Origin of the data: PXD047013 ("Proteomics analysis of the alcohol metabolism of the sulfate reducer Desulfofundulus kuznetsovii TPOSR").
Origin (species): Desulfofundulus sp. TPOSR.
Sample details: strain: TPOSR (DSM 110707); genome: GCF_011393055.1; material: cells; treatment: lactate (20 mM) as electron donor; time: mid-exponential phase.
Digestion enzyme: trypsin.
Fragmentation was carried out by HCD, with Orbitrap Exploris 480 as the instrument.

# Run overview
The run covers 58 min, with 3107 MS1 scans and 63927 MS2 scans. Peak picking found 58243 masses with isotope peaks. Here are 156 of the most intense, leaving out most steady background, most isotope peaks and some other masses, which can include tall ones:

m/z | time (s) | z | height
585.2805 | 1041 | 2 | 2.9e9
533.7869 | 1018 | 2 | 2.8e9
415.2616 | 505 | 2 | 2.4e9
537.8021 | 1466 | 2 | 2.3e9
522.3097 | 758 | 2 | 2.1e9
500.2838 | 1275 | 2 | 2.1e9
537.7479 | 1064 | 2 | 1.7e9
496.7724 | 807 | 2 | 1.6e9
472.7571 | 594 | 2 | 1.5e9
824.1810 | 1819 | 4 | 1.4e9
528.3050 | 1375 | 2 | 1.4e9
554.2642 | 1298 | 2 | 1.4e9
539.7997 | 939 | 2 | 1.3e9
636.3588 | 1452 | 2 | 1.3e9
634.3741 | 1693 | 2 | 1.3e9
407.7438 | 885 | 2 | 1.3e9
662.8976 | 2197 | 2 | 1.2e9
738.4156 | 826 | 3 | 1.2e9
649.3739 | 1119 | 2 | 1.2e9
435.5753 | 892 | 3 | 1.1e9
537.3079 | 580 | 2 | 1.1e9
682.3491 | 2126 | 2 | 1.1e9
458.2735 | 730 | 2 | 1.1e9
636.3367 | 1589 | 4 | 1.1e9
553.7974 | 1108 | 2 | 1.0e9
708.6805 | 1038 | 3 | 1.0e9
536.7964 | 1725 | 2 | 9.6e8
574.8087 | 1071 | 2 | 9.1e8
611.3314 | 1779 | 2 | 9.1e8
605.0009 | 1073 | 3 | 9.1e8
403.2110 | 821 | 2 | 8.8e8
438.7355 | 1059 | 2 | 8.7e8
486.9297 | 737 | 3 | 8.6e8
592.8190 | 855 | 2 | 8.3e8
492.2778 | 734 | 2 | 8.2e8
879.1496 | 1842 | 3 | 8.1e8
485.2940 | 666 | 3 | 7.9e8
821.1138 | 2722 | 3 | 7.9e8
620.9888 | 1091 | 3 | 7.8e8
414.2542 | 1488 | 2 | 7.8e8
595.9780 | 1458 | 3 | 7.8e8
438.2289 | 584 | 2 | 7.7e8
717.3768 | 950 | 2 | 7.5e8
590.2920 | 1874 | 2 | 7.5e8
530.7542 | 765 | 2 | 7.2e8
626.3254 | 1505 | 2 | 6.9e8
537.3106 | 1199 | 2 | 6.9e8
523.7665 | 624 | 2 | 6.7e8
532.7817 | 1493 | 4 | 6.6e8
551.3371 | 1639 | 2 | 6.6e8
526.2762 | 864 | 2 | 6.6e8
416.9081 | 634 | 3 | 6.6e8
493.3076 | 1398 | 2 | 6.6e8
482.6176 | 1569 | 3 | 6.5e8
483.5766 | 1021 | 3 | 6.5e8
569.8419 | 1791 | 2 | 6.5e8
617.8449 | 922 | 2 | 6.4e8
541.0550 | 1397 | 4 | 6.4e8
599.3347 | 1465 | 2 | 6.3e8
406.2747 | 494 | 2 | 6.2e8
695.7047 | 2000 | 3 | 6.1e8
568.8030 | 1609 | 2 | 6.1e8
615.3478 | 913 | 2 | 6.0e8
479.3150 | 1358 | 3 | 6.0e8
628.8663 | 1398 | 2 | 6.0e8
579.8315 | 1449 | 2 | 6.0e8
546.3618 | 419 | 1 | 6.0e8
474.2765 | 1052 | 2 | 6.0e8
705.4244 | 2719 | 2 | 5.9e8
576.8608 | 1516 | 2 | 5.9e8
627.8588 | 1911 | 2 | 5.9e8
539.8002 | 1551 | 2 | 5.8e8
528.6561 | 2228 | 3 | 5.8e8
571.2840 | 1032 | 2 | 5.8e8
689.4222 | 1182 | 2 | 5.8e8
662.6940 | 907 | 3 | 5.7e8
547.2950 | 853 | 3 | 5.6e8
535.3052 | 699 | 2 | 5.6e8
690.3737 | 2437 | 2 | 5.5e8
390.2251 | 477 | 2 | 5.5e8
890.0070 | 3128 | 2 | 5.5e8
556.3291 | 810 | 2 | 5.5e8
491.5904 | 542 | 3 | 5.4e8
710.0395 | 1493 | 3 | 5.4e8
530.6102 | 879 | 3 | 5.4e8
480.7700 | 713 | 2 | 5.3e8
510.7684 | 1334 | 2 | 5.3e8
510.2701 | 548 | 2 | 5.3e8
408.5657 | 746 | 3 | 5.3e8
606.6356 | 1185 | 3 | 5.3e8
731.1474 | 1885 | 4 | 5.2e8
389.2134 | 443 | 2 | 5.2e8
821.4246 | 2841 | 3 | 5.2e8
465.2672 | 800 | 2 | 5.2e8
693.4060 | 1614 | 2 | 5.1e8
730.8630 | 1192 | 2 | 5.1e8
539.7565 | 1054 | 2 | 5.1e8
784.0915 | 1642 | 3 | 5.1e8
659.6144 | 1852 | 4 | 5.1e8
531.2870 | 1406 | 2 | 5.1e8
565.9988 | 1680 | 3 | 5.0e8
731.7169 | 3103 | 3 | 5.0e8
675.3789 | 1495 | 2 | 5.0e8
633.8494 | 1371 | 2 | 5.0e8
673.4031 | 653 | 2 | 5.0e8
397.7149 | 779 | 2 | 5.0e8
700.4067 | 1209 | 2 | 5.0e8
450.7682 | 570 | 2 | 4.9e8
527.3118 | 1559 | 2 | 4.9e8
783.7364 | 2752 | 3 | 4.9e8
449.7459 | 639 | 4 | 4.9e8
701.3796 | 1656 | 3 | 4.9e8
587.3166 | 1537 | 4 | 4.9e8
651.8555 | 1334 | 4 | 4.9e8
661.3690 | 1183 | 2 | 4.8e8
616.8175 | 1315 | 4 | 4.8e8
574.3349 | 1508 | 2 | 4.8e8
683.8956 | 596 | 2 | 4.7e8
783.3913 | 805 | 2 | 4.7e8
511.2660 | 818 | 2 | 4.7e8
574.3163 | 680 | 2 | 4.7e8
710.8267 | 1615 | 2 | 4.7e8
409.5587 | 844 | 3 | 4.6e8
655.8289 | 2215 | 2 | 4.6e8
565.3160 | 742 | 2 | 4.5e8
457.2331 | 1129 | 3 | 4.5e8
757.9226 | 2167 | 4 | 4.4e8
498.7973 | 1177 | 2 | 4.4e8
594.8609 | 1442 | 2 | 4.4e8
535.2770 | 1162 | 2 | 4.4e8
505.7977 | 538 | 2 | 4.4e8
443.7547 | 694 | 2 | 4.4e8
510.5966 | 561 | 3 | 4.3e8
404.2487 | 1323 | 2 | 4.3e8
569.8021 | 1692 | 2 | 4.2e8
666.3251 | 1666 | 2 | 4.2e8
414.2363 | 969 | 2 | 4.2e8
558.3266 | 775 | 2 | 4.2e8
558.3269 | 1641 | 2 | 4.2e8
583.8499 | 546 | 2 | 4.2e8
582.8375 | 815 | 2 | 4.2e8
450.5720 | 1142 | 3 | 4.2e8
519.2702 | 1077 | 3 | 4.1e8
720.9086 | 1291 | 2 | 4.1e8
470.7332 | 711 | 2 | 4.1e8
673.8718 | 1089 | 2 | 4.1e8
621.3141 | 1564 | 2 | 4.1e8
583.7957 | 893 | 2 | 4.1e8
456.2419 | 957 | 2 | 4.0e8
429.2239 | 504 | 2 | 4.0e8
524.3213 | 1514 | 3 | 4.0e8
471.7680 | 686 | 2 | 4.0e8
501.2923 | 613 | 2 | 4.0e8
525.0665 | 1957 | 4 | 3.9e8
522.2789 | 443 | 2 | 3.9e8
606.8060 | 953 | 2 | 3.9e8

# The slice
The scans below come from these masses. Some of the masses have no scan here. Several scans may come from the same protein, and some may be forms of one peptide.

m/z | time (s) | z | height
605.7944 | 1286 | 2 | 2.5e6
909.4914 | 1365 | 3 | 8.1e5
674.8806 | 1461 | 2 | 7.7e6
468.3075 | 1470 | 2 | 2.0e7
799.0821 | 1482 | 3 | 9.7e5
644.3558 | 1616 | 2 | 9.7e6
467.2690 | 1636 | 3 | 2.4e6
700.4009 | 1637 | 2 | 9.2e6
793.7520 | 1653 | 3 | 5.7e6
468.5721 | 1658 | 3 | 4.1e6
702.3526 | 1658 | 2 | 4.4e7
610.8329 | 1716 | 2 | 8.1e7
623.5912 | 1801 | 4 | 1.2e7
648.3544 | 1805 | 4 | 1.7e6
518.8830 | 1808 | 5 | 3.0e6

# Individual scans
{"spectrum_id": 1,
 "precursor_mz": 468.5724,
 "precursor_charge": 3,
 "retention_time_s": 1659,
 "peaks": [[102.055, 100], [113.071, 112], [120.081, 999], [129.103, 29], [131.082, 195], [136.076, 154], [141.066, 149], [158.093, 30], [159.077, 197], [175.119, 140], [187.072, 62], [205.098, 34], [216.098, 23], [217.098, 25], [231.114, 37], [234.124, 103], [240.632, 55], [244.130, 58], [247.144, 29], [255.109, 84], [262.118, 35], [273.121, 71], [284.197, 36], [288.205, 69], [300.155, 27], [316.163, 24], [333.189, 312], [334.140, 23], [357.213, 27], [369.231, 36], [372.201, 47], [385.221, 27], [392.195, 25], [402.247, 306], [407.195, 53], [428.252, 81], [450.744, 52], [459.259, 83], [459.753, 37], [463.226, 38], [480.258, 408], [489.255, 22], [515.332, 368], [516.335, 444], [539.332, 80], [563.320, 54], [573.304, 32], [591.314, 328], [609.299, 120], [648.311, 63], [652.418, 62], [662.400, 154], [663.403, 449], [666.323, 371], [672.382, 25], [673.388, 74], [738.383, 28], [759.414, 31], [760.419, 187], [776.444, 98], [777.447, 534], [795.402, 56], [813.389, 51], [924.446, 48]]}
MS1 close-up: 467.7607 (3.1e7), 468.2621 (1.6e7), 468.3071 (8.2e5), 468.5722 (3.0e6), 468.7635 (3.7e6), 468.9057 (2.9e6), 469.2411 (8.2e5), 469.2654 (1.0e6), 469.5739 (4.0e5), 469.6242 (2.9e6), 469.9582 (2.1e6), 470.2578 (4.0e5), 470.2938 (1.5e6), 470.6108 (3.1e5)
What each peak is:
175.119 → y_1 +R
333.189 → y_3 +GT
480.258 → y_4 +F
240.632 → y_4++
609.299 → y_5 +E
666.323 → y_6 +G
813.389 → y_7 +F
407.195 → y_7++
244.130 → b_2 +KD
357.213 → b_3 +L
428.252 → b_4 +A
591.314 → b_5 +Y
738.383 → b_6 +F
795.402 → b_7 +G
924.446 → b_8 +E
158.093 → y_1-NH3
316.163 → y_3-NH3
463.226 → y_4-NH3
648.311 → y_6-H2O
573.304 → b_5-H2O
563.320 → a_5
187.072 → internal GE
205.098 → internal FG
300.155 → internal DLA
334.140 → internal FGE
102.055 → E immonium
120.081 → F immonium
136.076 → Y immonium
Candidate peptides: {"KDLAYFGEFGTR": 0.99}
From: Redox-sensing transcriptional repressor Rex (rex, A0A1M6L7M0, Desulfofundulus thermosubterraneus)
Probably co-isolated: GTNFINLR/2 at m/z 467.76, with b_2 159.077, b_3 273.121, y_2 288.205, y_3 402.247, y_4 515.332, y_5 662.400, y_6 776.444

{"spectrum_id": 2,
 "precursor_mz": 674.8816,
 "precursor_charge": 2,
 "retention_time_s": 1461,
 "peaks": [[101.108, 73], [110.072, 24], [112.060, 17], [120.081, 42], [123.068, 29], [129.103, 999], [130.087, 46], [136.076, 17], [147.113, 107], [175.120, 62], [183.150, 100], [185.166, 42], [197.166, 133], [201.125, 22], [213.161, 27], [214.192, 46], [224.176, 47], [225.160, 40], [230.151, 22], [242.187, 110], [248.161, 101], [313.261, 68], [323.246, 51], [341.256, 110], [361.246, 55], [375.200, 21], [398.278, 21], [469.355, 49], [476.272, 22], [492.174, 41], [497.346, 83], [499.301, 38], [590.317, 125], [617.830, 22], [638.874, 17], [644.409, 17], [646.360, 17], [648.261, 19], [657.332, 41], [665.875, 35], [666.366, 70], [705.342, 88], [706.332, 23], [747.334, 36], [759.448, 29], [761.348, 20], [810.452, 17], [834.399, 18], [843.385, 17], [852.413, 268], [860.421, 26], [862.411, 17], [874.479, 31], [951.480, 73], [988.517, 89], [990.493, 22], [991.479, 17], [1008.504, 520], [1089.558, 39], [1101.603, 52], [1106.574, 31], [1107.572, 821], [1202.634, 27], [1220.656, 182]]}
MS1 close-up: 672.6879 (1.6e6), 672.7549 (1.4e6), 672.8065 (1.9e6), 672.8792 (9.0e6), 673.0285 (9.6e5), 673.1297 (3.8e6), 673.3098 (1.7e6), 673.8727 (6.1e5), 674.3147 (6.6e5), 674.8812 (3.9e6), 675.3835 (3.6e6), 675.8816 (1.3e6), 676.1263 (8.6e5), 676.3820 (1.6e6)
What each peak is:
147.113 → y_1 +K
248.161 → y_2 +T
361.246 → y_3 +L
476.272 → y_4 +D
590.317 → y_5 +N
705.342 → y_6 +D
852.413 → y_7 +F
951.480 → y_8 +V
1008.504 → y_9 +G
1107.572 → y_10 +V
1220.656 → y_11 +I
242.187 → b_2 +KI
341.256 → b_3 +V
398.278 → b_4 +G
497.346 → b_5 +V
644.409 → b_6 +F
759.448 → b_7 +D
988.517 → b_9 +ND
1101.603 → b_10 +L
129.103 → y_1-H2O
130.087 → y_1-NH3
230.151 → y_2-H2O
834.399 → y_7-H2O
990.493 → y_9-H2O
991.479 → y_9-NH3
1089.558 → y_10-H2O
224.176 → b_2-H2O
225.160 → b_2-NH3
323.246 → b_3-H2O
101.108 → a_1
214.192 → a_2
313.261 → a_3
469.355 → a_5
665.875 → precursor-H2O++
666.366 → precursor-NH3++
185.166 → internal IV-CO
213.161 → internal IV
492.174 → internal FDND
120.081 → F immonium
Candidate peptides: {"KIVGVFDNDLTK": 0.99}
From: Redox-sensing transcriptional repressor Rex (rex, A0A1M6L7M0, Desulfofundulus thermosubterraneus)

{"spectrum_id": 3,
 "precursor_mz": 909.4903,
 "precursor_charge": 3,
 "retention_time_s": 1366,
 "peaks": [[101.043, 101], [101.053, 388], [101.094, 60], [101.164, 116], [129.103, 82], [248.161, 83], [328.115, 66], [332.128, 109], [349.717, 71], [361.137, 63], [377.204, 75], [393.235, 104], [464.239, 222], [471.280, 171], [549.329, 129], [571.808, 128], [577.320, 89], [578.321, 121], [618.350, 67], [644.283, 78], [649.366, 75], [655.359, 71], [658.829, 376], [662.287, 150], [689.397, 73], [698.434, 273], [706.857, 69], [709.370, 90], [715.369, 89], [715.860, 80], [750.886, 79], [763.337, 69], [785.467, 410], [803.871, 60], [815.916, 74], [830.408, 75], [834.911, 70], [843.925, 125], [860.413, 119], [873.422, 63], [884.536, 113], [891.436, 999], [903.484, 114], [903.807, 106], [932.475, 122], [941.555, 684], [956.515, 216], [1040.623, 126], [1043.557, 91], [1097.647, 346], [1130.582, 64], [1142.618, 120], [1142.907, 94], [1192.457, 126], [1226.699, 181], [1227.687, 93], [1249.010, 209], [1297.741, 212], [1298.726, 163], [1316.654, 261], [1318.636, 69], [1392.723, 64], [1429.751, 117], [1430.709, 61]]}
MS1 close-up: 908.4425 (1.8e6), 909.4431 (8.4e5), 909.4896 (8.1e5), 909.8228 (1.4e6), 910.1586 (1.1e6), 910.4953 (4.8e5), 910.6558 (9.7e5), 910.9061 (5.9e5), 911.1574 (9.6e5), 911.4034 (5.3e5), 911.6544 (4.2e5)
What each peak is:
698.434 → y_6
349.717 → y_6++
785.467 → y_7 +S
393.235 → y_7++
884.536 → y_8 +V
941.555 → y_9 +G
471.280 → y_9++
1040.623 → y_10 +V
1097.647 → y_11 +G
549.329 → y_11++
1226.699 → y_12 +E
1297.741 → y_13 +A
649.366 → y_13++
655.359 → b_6
956.515 → b_9 +TTV
1043.557 → b_10 +S
1130.582 → b_11 +S
1316.654 → b_13 +GE
658.829 → b_13++
1429.751 → b_14 +I
715.369 → b_14++
750.886 → b_15++ +A
843.925 → b_17++ +EG
129.103 → y_1-H2O
706.857 → b_14-NH3++
834.911 → b_17-H2O++
903.484 → precursor-H2O+++
903.807 → precursor-NH3+++
361.137 → internal SSGE
Candidate peptides: {"LDRNGVTTVSSGEIAEGVGVSPAQVRK": 0.99}
From: Redox-sensing transcriptional repressor Rex (rex, A0A1M6L7M0, Desulfofundulus thermosubterraneus)

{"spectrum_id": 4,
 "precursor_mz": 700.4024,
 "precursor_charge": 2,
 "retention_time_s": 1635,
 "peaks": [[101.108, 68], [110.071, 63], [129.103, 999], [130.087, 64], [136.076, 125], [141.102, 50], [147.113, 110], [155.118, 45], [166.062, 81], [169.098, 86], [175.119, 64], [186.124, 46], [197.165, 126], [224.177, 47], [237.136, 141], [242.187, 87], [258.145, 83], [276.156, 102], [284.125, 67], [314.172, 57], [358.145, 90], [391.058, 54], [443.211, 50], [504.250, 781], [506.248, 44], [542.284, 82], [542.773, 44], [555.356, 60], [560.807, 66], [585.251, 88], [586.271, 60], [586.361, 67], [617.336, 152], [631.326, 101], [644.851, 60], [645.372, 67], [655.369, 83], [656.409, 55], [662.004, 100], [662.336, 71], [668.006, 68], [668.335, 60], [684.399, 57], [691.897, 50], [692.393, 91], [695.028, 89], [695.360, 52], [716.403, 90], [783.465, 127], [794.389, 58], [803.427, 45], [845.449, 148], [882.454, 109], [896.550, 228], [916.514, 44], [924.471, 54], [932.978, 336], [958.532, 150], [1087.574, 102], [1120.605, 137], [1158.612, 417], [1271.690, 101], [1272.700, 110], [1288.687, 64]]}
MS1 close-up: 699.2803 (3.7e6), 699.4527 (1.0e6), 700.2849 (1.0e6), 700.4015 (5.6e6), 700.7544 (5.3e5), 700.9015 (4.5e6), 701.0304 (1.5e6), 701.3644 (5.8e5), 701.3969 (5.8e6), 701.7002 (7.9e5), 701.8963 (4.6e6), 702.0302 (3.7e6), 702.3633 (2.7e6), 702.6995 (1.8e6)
What each peak is:
147.113 → y_1 +K
276.156 → y_2 +E
504.250 → y_4 +PM
617.336 → y_5 +L
716.403 → y_6 +V
845.449 → y_7 +E
958.532 → y_8 +L
1087.574 → y_9 +E
1158.612 → y_10 +A
1271.690 → y_11 +I
242.187 → b_2 +KI
555.356 → b_5 +AEL
684.399 → b_6 +E
783.465 → b_7 +V
896.550 → b_8 +L
129.103 → y_1-H2O
130.087 → y_1-NH3
258.145 → y_2-H2O
224.177 → b_2-H2O
101.108 → a_1
314.172 → internal IAE
358.145 → internal PME
1272.700 → y_11 isotope
Candidate peptides: {"KIAELEVLPMEK": 0.99}
From: Redox-sensing transcriptional repressor Rex (rex, A0A1M6L7M0, Desulfofundulus thermosubterraneus)

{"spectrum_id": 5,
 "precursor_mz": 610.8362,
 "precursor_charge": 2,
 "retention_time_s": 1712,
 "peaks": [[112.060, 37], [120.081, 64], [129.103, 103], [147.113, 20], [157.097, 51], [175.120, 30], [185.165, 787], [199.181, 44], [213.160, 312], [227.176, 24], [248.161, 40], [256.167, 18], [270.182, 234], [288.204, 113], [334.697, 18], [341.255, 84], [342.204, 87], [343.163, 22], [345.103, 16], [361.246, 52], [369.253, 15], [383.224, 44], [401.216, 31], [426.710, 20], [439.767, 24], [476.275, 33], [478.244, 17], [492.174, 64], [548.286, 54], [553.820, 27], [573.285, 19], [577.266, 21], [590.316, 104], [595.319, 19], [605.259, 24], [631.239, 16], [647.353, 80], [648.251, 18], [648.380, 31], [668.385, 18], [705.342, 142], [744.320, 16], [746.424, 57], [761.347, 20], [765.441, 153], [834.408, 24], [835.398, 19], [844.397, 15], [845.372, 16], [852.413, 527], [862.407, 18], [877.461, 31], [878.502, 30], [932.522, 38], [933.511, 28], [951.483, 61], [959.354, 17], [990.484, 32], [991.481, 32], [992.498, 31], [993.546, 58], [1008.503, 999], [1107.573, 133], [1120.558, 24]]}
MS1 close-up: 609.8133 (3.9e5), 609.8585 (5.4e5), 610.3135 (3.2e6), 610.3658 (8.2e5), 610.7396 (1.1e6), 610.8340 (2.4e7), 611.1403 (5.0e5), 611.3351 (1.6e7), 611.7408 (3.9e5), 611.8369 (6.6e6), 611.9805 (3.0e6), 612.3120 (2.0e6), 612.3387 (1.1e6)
Relative to scan 2, the neutral mass is about 128.09 Da lighter. The peaks in common include scan 2's y_3, y_4, y_5, y_6, y_7, y_8, y_9 and y_10. Moved by the same mass: scan 2's b_3 to 213.160 (b_2 here), b_4 to 270.182 (b_3 here), b_5 to 369.253 (b_4 here).
What each peak is:
147.113 → y_1 +K
248.161 → y_2 +T
361.246 → y_3 +L
476.275 → y_4 +D
590.316 → y_5 +N
705.342 → y_6 +D
852.413 → y_7 +F
426.710 → y_7++
951.483 → y_8 +V
1008.503 → y_9 +G
1107.573 → y_10 +V
213.160 → b_2 +IV
270.182 → b_3 +G
369.253 → b_4 +V
129.103 → y_1-H2O
573.285 → y_5-NH3
834.408 → y_7-H2O
990.484 → y_9-H2O
991.481 → y_9-NH3
185.165 → a_2
341.255 → a_4
256.167 → internal VGV
345.103 → internal DND
492.174 → internal FDND
120.081 → F immonium
Candidate peptides: {"IVGVFDNDLTK": 0.90}
From: Redox-sensing transcriptional repressor Rex (rex, A0A1M6L7M0, Desulfofundulus thermosubterraneus)
Probably co-isolated: VGADMVVFPER/2 at m/z 610.31, with b_2 157.097, y_1 175.120, b_4 343.163, y_3 401.216, y_4 548.286, y_5 647.353, y_6 746.424, y_7 877.461, y_8 992.498

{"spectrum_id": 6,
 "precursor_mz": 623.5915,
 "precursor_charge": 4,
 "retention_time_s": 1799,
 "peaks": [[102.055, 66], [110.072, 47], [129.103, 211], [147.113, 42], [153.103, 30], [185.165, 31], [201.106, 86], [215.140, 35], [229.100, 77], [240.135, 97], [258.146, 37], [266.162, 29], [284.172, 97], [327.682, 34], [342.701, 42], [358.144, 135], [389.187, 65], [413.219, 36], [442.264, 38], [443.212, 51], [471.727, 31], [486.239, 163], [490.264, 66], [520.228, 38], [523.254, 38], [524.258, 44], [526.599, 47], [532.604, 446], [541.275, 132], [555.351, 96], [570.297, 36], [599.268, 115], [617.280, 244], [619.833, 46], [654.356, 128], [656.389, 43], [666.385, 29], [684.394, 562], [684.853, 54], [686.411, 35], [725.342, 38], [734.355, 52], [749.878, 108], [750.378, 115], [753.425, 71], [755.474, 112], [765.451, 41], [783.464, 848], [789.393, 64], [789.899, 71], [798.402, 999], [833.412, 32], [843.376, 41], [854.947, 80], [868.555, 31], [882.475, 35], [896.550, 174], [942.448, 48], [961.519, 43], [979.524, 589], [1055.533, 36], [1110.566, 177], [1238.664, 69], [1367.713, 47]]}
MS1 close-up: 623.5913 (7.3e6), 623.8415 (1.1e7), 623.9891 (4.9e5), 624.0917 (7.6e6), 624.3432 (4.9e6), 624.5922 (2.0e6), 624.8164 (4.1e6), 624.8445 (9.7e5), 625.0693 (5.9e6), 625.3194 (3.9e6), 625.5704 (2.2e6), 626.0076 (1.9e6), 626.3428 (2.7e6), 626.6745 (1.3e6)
Against scan 4, this peptide measures about 1091.55 Da heavier. Shared peaks include that scan's b_5, b_6, b_7, b_8 and y_1. Shifted by that mass: scan 4's y_2 to 1367.713 (y_11 here).
What each peak is:
147.113 → y_1 +K
284.172 → y_2 +H
413.219 → y_3 +E
541.275 → y_4 +Q
654.356 → y_5 +I
327.682 → y_5++
753.425 → y_6 +V
882.475 → y_7 +E
979.524 → y_8 +P
490.264 → y_8++
1110.566 → y_9 +M
1238.664 → y_10 +K
619.833 → y_10++
1367.713 → y_11 +E
749.878 → y_12++ +M
798.402 → y_13++ +P
532.604 → y_13+++
854.947 → y_14++ +L
570.297 → y_14+++
442.264 → b_4
555.351 → b_5 +L
684.394 → b_6 +E
342.701 → b_6++
783.464 → b_7 +V
896.550 → b_8 +L
129.103 → y_1-H2O
266.162 → y_2-H2O
961.519 → y_8-H2O
789.393 → y_13-H2O++
789.899 → y_13-NH3++
666.385 → b_6-H2O
765.451 → b_7-H2O
755.474 → a_7
868.555 → a_8
201.106 → internal PM-CO
229.100 → internal PM
240.135 → internal EK-H2O
258.146 → internal EK
358.144 → internal PME
389.187 → internal MEK
443.212 → internal AELE
486.239 → internal PMEK
520.228 → internal MEKM
617.280 → internal PMEKM
102.055 → E immonium
110.072 → H immonium
750.378 → y_12++ isotope
Candidate peptides: {"KIAELEVLPMEKMPEVIQEHK": 0.99}
From: Redox-sensing transcriptional repressor Rex (rex, A0A1M6L7M0, Desulfofundulus thermosubterraneus)

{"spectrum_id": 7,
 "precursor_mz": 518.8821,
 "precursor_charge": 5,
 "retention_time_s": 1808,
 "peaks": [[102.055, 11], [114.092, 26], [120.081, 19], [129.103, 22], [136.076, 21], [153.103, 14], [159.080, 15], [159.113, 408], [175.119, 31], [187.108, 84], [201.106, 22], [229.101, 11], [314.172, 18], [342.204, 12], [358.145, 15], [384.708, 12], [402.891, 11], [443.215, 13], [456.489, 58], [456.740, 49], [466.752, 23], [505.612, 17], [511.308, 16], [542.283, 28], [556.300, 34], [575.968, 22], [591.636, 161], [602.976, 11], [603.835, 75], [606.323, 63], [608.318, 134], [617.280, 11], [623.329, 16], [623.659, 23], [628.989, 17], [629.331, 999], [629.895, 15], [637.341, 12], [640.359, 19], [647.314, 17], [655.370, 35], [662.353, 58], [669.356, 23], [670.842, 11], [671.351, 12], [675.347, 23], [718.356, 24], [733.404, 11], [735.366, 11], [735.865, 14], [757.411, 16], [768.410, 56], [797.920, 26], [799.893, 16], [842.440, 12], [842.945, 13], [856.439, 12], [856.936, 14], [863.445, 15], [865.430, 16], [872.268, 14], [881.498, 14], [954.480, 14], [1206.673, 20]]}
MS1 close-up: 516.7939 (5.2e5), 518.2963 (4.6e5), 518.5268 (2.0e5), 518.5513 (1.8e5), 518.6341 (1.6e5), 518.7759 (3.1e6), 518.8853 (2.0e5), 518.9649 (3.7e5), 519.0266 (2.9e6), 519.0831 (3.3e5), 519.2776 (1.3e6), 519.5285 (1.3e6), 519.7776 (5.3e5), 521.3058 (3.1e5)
What each peak is:
175.119 → y_1 +R
511.308 → y_4 +HKA
640.359 → y_5 +E
768.410 → y_6 +Q
384.708 → y_6++
881.498 → y_7 +I
1206.673 → y_10 +PEV
603.835 → y_10++
402.891 → y_10+++
669.356 → y_11++ +M
733.404 → y_12++ +K
797.920 → y_13++ +E
863.445 → y_14++ +M
575.968 → y_14+++
608.318 → y_15+++ +P
314.172 → b_3 +IAE
556.300 → b_5 +LE
655.370 → b_6 +V
623.329 → y_5-NH3
102.055 → E immonium
Candidate peptides: {"IAELEVLPMEKMPEVIQEHKAR": 0.99}
From: Redox-sensing transcriptional repressor Rex (rex, A0A1M6L7M0, Desulfofundulus thermosubterraneus)

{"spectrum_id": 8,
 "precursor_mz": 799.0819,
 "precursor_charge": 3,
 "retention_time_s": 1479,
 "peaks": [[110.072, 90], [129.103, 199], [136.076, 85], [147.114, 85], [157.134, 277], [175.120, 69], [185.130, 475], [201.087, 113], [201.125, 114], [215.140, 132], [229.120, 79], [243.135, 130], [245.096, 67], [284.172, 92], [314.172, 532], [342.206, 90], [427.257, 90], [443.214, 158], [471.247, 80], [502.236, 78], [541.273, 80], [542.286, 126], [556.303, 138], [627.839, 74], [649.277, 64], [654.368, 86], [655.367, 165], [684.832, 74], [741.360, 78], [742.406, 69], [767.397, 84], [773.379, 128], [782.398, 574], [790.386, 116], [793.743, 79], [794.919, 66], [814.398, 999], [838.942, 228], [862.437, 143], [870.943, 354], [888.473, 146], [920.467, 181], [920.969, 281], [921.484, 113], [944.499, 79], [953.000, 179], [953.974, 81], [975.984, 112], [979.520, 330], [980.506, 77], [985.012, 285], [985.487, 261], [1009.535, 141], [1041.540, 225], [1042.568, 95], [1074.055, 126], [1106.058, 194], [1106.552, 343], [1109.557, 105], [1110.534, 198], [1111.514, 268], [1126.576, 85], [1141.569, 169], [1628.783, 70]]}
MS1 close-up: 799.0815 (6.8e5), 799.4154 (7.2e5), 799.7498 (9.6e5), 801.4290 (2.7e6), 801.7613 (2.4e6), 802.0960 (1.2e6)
Compared with scan 6, this peptide measures about 96.11 Da lighter. Shared peaks include that scan's y_1, y_2, y_4, y_5 and y_8.
What each peak is:
147.114 → y_1 +K
284.172 → y_2 +H
541.273 → y_4 +QE
654.368 → y_5 +I
979.520 → y_8 +PEV
1126.576 → y_9 +M[+15.9949]
627.839 → y_10++ +K
814.398 → y_13++ +PM[+15.9949]E
870.943 → y_14++ +L
920.467 → y_15++ +V
985.012 → y_16++ +E
1041.540 → y_17++ +L
1106.058 → y_18++ +E
185.130 → b_2 +IA
314.172 → b_3 +E
427.257 → b_4 +L
556.303 → b_5 +E
655.367 → b_6 +V
1141.569 → b_10
129.103 → y_1-H2O
1109.557 → y_9-NH3
782.398 → y_13-CH4SO++
838.942 → y_14-CH4SO++
888.473 → y_15-CH4SO++
953.000 → y_16-CH4SO++
975.984 → y_16-H2O++
1009.535 → y_17-CH4SO++
1074.055 → y_18-CH4SO++
862.437 → b_15-H2O++
157.134 → a_2
201.087 → internal AE
201.125 → internal EV-CO
215.140 → internal EL-CO
229.120 → internal EV
243.135 → internal EL
245.096 → internal PM[+15.9949]
342.206 → internal LEV
443.214 → internal AELE
471.247 → internal ELEV
502.236 → internal PM[+15.9949]EK
110.072 → H immonium
920.969 → y_15++ isotope
1106.552 → y_18++ isotope
Candidate peptides: {"IAELEVLPM[+15.9949]EKM[+15.9949]PEVIQEHK": 0.99}
From: Redox-sensing transcriptional repressor Rex (rex, A0A1M6L7M0, Desulfofundulus thermosubterraneus)

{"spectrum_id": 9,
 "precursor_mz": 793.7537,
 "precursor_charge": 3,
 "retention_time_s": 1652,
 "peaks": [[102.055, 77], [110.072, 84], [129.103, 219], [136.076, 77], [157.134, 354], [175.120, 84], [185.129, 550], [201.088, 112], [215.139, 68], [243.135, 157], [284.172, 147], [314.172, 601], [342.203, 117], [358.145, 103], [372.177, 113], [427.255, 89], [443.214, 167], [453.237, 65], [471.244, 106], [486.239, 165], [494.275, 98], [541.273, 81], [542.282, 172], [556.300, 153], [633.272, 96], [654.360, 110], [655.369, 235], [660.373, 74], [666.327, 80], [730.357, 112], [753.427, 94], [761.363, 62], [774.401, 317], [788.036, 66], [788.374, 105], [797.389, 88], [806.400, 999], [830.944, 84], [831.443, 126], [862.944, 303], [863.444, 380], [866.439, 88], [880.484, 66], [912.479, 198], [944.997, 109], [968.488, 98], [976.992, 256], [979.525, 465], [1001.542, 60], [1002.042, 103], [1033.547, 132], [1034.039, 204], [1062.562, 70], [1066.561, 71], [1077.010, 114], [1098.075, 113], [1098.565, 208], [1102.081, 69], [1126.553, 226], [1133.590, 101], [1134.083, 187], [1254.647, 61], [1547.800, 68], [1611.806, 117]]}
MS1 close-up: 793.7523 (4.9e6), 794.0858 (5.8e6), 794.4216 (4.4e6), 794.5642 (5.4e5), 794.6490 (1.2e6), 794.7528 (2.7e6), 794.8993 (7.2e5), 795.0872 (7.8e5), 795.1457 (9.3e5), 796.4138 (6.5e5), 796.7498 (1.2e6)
Relative to scan 8, the neutral mass is about 15.98 Da lighter. The peaks in common include scan 8's b_4, b_5, b_6, y_2, y_4, y_5, y_8 and y_9. Shifted by that mass, divided by the ion's charge: scan 8's y_13++ to 806.400, y_14++ to 862.944, y_15++ to 912.479, y_17++ to 1033.547, y_18++ to 1098.075.
What each peak is:
284.172 → y_2 +HK
541.273 → y_4 +QE
654.360 → y_5 +I
753.427 → y_6 +V
979.525 → y_8 +PE
1126.553 → y_9 +M[+15.9949]
1254.647 → y_10 +K
1611.806 → y_13 +PME
806.400 → y_13++
862.944 → y_14++ +L
912.479 → y_15++ +V
976.992 → y_16++ +E
1033.547 → y_17++ +L
1098.075 → y_18++ +E
1133.590 → y_19++ +A
185.129 → b_2 +IA
314.172 → b_3 +E
427.255 → b_4 +L
556.300 → b_5 +E
655.369 → b_6 +V
863.444 → b_15++
129.103 → y_1-H2O
1062.562 → y_9-CH4SO
1547.800 → y_13-CH4SO
774.401 → y_13-CH4SO++
797.389 → y_13-H2O++
830.944 → y_14-CH4SO++
944.997 → y_16-CH4SO++
968.488 → y_16-NH3++
1001.542 → y_17-CH4SO++
157.134 → a_2
201.088 → internal AE
215.139 → internal EL-CO
243.135 → internal EL
342.203 → internal LEV
358.145 → internal PME
372.177 → internal ELE
443.214 → internal AELE
471.244 → internal ELEV
486.239 → internal PMEK
633.272 → internal PMEKM[+15.9949]
102.055 → E immonium
110.072 → H immonium
831.443 → y_14-CH4SO++ isotope
1002.042 → y_17-CH4SO++ isotope
1134.083 → y_19++ isotope
Candidate peptides: {"IAELEVLPMEKM[+15.9949]PEVIQEHK": 0.98}
From: Redox-sensing transcriptional repressor Rex (rex, A0A1M6L7M0, Desulfofundulus thermosubterraneus)

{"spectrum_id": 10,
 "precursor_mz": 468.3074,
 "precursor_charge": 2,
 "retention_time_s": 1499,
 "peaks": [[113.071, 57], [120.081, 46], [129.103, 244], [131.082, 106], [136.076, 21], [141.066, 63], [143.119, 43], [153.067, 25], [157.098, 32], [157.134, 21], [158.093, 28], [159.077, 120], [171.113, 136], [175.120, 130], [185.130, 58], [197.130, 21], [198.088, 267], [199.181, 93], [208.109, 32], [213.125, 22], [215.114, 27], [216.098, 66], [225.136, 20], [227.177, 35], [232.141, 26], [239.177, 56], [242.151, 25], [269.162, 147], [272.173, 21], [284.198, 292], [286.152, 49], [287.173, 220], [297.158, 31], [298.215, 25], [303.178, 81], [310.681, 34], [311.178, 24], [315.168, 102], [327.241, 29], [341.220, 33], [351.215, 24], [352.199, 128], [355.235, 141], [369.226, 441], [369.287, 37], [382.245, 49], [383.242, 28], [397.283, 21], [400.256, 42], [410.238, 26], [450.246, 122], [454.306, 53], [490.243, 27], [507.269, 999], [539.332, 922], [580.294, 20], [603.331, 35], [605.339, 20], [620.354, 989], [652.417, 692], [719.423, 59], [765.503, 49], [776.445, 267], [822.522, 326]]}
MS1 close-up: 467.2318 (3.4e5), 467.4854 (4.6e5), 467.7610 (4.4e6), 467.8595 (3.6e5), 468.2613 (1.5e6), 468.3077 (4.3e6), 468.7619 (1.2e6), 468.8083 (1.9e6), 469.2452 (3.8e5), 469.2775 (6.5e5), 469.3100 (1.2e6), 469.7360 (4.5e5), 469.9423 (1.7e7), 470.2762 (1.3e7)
What each peak is:
175.120 → y_1 +R
272.173 → y_2 +P
369.226 → y_3 +P
539.332 → y_5 +AV
652.417 → y_6 +I
765.503 → y_7 +I
822.522 → y_8 +G
171.113 → b_2 +IG
284.198 → b_3 +I
397.283 → b_4 +I
158.093 → y_1-NH3
351.215 → y_3-H2O
352.199 → y_3-NH3
143.119 → a_2
369.287 → a_4
298.215 → internal IIA
355.235 → internal GIIA
Candidate peptides: {"IGIIAVPPR": 0.99}
From: Redox-sensing transcriptional repressor Rex (rex, A0A1M6L7M0, Desulfofundulus thermosubterraneus)
Probably co-isolated: GTGVLGFAGR/2 at m/z 467.76, with b_2 159.077, b_3 216.098, y_2 232.141, y_3 303.178, b_4 315.168, y_4 450.246, y_5 507.269, y_6 620.354, y_7 719.423, y_8 776.445

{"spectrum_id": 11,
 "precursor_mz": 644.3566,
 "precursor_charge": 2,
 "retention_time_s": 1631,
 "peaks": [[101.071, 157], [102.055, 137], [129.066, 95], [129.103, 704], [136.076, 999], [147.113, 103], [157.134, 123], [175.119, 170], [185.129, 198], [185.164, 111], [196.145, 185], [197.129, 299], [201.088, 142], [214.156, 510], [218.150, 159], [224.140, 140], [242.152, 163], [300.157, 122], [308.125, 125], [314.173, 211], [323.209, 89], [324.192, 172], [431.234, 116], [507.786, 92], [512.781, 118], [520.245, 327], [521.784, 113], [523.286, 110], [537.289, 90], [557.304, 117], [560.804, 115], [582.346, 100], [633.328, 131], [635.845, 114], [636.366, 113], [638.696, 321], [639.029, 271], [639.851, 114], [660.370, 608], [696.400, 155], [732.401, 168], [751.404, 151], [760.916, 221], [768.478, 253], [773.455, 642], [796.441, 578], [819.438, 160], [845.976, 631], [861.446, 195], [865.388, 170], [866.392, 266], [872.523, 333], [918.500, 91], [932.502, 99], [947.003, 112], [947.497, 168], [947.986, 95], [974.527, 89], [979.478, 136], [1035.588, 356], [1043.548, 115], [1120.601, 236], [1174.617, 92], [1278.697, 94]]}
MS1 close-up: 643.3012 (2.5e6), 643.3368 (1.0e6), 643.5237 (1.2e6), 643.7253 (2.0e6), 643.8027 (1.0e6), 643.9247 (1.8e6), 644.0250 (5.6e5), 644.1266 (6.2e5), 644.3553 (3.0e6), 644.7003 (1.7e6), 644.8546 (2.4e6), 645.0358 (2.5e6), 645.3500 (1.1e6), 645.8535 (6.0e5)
Relative to scan 8, the neutral mass is about 1107.53 Da lighter. Recurring here: scan 8's b_2, b_3 and y_1.
What each peak is:
147.113 → y_1 +K
520.245 → y_4 +PM[+15.9949]E
633.328 → y_5 +L
732.401 → y_6 +V
861.446 → y_7 +E
974.527 → y_8 +L
1174.617 → y_10 +AE
185.129 → b_2 +IA
314.173 → b_3 +E
129.103 → y_1-H2O
157.134 → a_2
635.845 → precursor-NH3++
102.055 → E immonium
Candidate peptides: {"IAELEVLPM[+15.9949]EK": 0.90}
From: Redox-sensing transcriptional repressor Rex (rex, A0A1M6L7M0, Desulfofundulus thermosubterraneus)
Probably co-isolated: QIVAELDKYVIGQKEAK/3 at m/z 644.70, with y_2 218.150, b_2 242.152, y_6 660.370, y_7 773.455, y_8 872.523, y_9 1035.588

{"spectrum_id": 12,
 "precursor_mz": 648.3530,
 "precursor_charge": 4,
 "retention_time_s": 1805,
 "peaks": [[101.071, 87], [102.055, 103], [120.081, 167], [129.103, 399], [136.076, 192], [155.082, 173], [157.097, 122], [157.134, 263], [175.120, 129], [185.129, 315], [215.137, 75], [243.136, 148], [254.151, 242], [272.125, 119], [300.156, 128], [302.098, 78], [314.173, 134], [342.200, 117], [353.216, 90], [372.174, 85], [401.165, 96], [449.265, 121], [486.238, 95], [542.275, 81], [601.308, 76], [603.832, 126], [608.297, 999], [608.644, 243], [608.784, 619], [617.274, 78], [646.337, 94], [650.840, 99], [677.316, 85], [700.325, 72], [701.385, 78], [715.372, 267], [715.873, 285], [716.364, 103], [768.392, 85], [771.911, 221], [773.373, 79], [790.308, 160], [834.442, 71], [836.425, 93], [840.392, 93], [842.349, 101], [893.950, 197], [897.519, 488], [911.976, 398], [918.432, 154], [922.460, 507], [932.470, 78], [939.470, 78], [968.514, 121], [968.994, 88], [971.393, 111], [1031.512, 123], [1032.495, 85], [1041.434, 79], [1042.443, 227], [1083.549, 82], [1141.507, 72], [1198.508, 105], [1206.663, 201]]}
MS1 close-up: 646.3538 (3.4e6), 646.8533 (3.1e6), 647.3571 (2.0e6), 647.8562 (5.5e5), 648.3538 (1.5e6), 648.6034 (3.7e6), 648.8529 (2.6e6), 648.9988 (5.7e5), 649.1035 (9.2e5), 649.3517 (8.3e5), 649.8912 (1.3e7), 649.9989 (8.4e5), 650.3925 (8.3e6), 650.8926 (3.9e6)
Same neutral mass as scan 7, at another charge and at about the same time. The peaks in common include that scan's b_3, y_1, y_10 and y_10++.
What each peak is:
175.120 → y_1 +R
1206.663 → y_10
603.832 → y_10++
968.514 → y_16++
185.129 → b_2 +IA
314.173 → b_3 +E
157.134 → a_2
101.071 → Q immonium
102.055 → E immonium
Candidate peptides: {"IAELEVLPMEKMPEVIQEHKAR": 0.90}
From: Redox-sensing transcriptional repressor Rex (rex, A0A1M6L7M0, Desulfofundulus thermosubterraneus)

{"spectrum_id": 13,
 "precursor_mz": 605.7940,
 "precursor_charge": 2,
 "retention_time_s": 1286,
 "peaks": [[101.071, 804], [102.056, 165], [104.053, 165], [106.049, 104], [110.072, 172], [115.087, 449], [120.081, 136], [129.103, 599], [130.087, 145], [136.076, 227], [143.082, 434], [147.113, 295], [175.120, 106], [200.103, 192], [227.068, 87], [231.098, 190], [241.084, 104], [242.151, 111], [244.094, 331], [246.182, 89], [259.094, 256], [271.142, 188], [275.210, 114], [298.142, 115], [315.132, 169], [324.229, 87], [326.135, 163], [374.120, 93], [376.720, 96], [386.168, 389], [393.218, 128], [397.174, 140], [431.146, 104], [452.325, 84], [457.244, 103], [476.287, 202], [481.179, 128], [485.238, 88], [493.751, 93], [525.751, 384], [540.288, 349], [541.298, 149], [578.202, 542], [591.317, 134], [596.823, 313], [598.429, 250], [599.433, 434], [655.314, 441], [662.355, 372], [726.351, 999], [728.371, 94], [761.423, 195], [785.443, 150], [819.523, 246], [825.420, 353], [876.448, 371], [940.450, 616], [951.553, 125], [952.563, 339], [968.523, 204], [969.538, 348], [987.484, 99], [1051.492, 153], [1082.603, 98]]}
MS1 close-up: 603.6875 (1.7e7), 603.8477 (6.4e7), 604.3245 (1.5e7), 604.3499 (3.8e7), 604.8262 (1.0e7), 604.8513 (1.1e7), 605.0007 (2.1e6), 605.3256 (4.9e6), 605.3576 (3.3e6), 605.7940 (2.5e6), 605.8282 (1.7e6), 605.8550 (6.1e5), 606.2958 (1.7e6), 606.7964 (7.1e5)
What each peak is:
147.113 → y_1 +K
246.182 → y_2 +V
393.218 → y_3 +M[+15.9949]
540.288 → y_4 +F
655.314 → y_5 +D
726.351 → y_6 +A
825.420 → y_7 +V
940.450 → y_8 +D
143.082 → b_2 +AA
271.142 → b_3 +Q
386.168 → b_4 +D
485.238 → b_5 +V
129.103 → y_1-H2O
130.087 → y_1-NH3
476.287 → y_4-CH4SO
591.317 → y_5-CH4SO
662.355 → y_6-CH4SO
761.423 → y_7-CH4SO
876.448 → y_8-CH4SO
525.751 → y_9-H2O++
115.087 → a_2
457.244 → a_5
315.132 → internal AQD
481.179 → internal ADFM[+15.9949]
101.071 → Q immonium
104.053 → M immonium
120.081 → F immonium
Candidate peptides: {"AAQDVADFM[+15.9949]VK": 0.99}
From: Redox-sensing transcriptional repressor Rex (rex, A0A1M6L7M0, Desulfofundulus thermosubterraneus)

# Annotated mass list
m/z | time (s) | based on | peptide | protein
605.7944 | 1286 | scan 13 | AAQDVADFM[+15.9949]VK | rex
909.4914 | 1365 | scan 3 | LDRNGVTTVSSGEIAEGVGVSPAQVRK | rex
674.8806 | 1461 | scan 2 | KIVGVFDNDLTK | rex
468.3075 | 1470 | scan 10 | IGIIAVPPR | rex
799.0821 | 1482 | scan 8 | IAELEVLPM[+15.9949]EKM[+15.9949]PEVIQEHK | rex
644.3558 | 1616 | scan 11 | IAELEVLPM[+15.9949]EK | rex
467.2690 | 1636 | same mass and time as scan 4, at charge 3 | KIAELEVLPMEK | rex
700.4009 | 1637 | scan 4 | KIAELEVLPMEK | rex
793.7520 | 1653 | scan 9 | IAELEVLPMEKM[+15.9949]PEVIQEHK | rex
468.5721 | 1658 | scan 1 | KDLAYFGEFGTR | rex
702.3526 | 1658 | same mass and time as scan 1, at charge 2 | KDLAYFGEFGTR | rex
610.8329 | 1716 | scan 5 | IVGVFDNDLTK | rex
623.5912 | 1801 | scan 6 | KIAELEVLPMEKMPEVIQEHK | rex
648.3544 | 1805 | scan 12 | IAELEVLPMEKMPEVIQEHKAR | rex
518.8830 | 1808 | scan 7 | IAELEVLPMEKMPEVIQEHKAR | rex

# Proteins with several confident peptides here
- Scans 1, 2, 3, 4, 5, 6, 7, 8, 9, 10, 11, 12 and 13: 11 peptides of Redox-sensing transcriptional repressor Rex (rex, A0A1M6L7M0, Desulfofundulus thermosubterraneus). These scans cover residues 24-61, 110-121 and 125-167 of its 213 residues.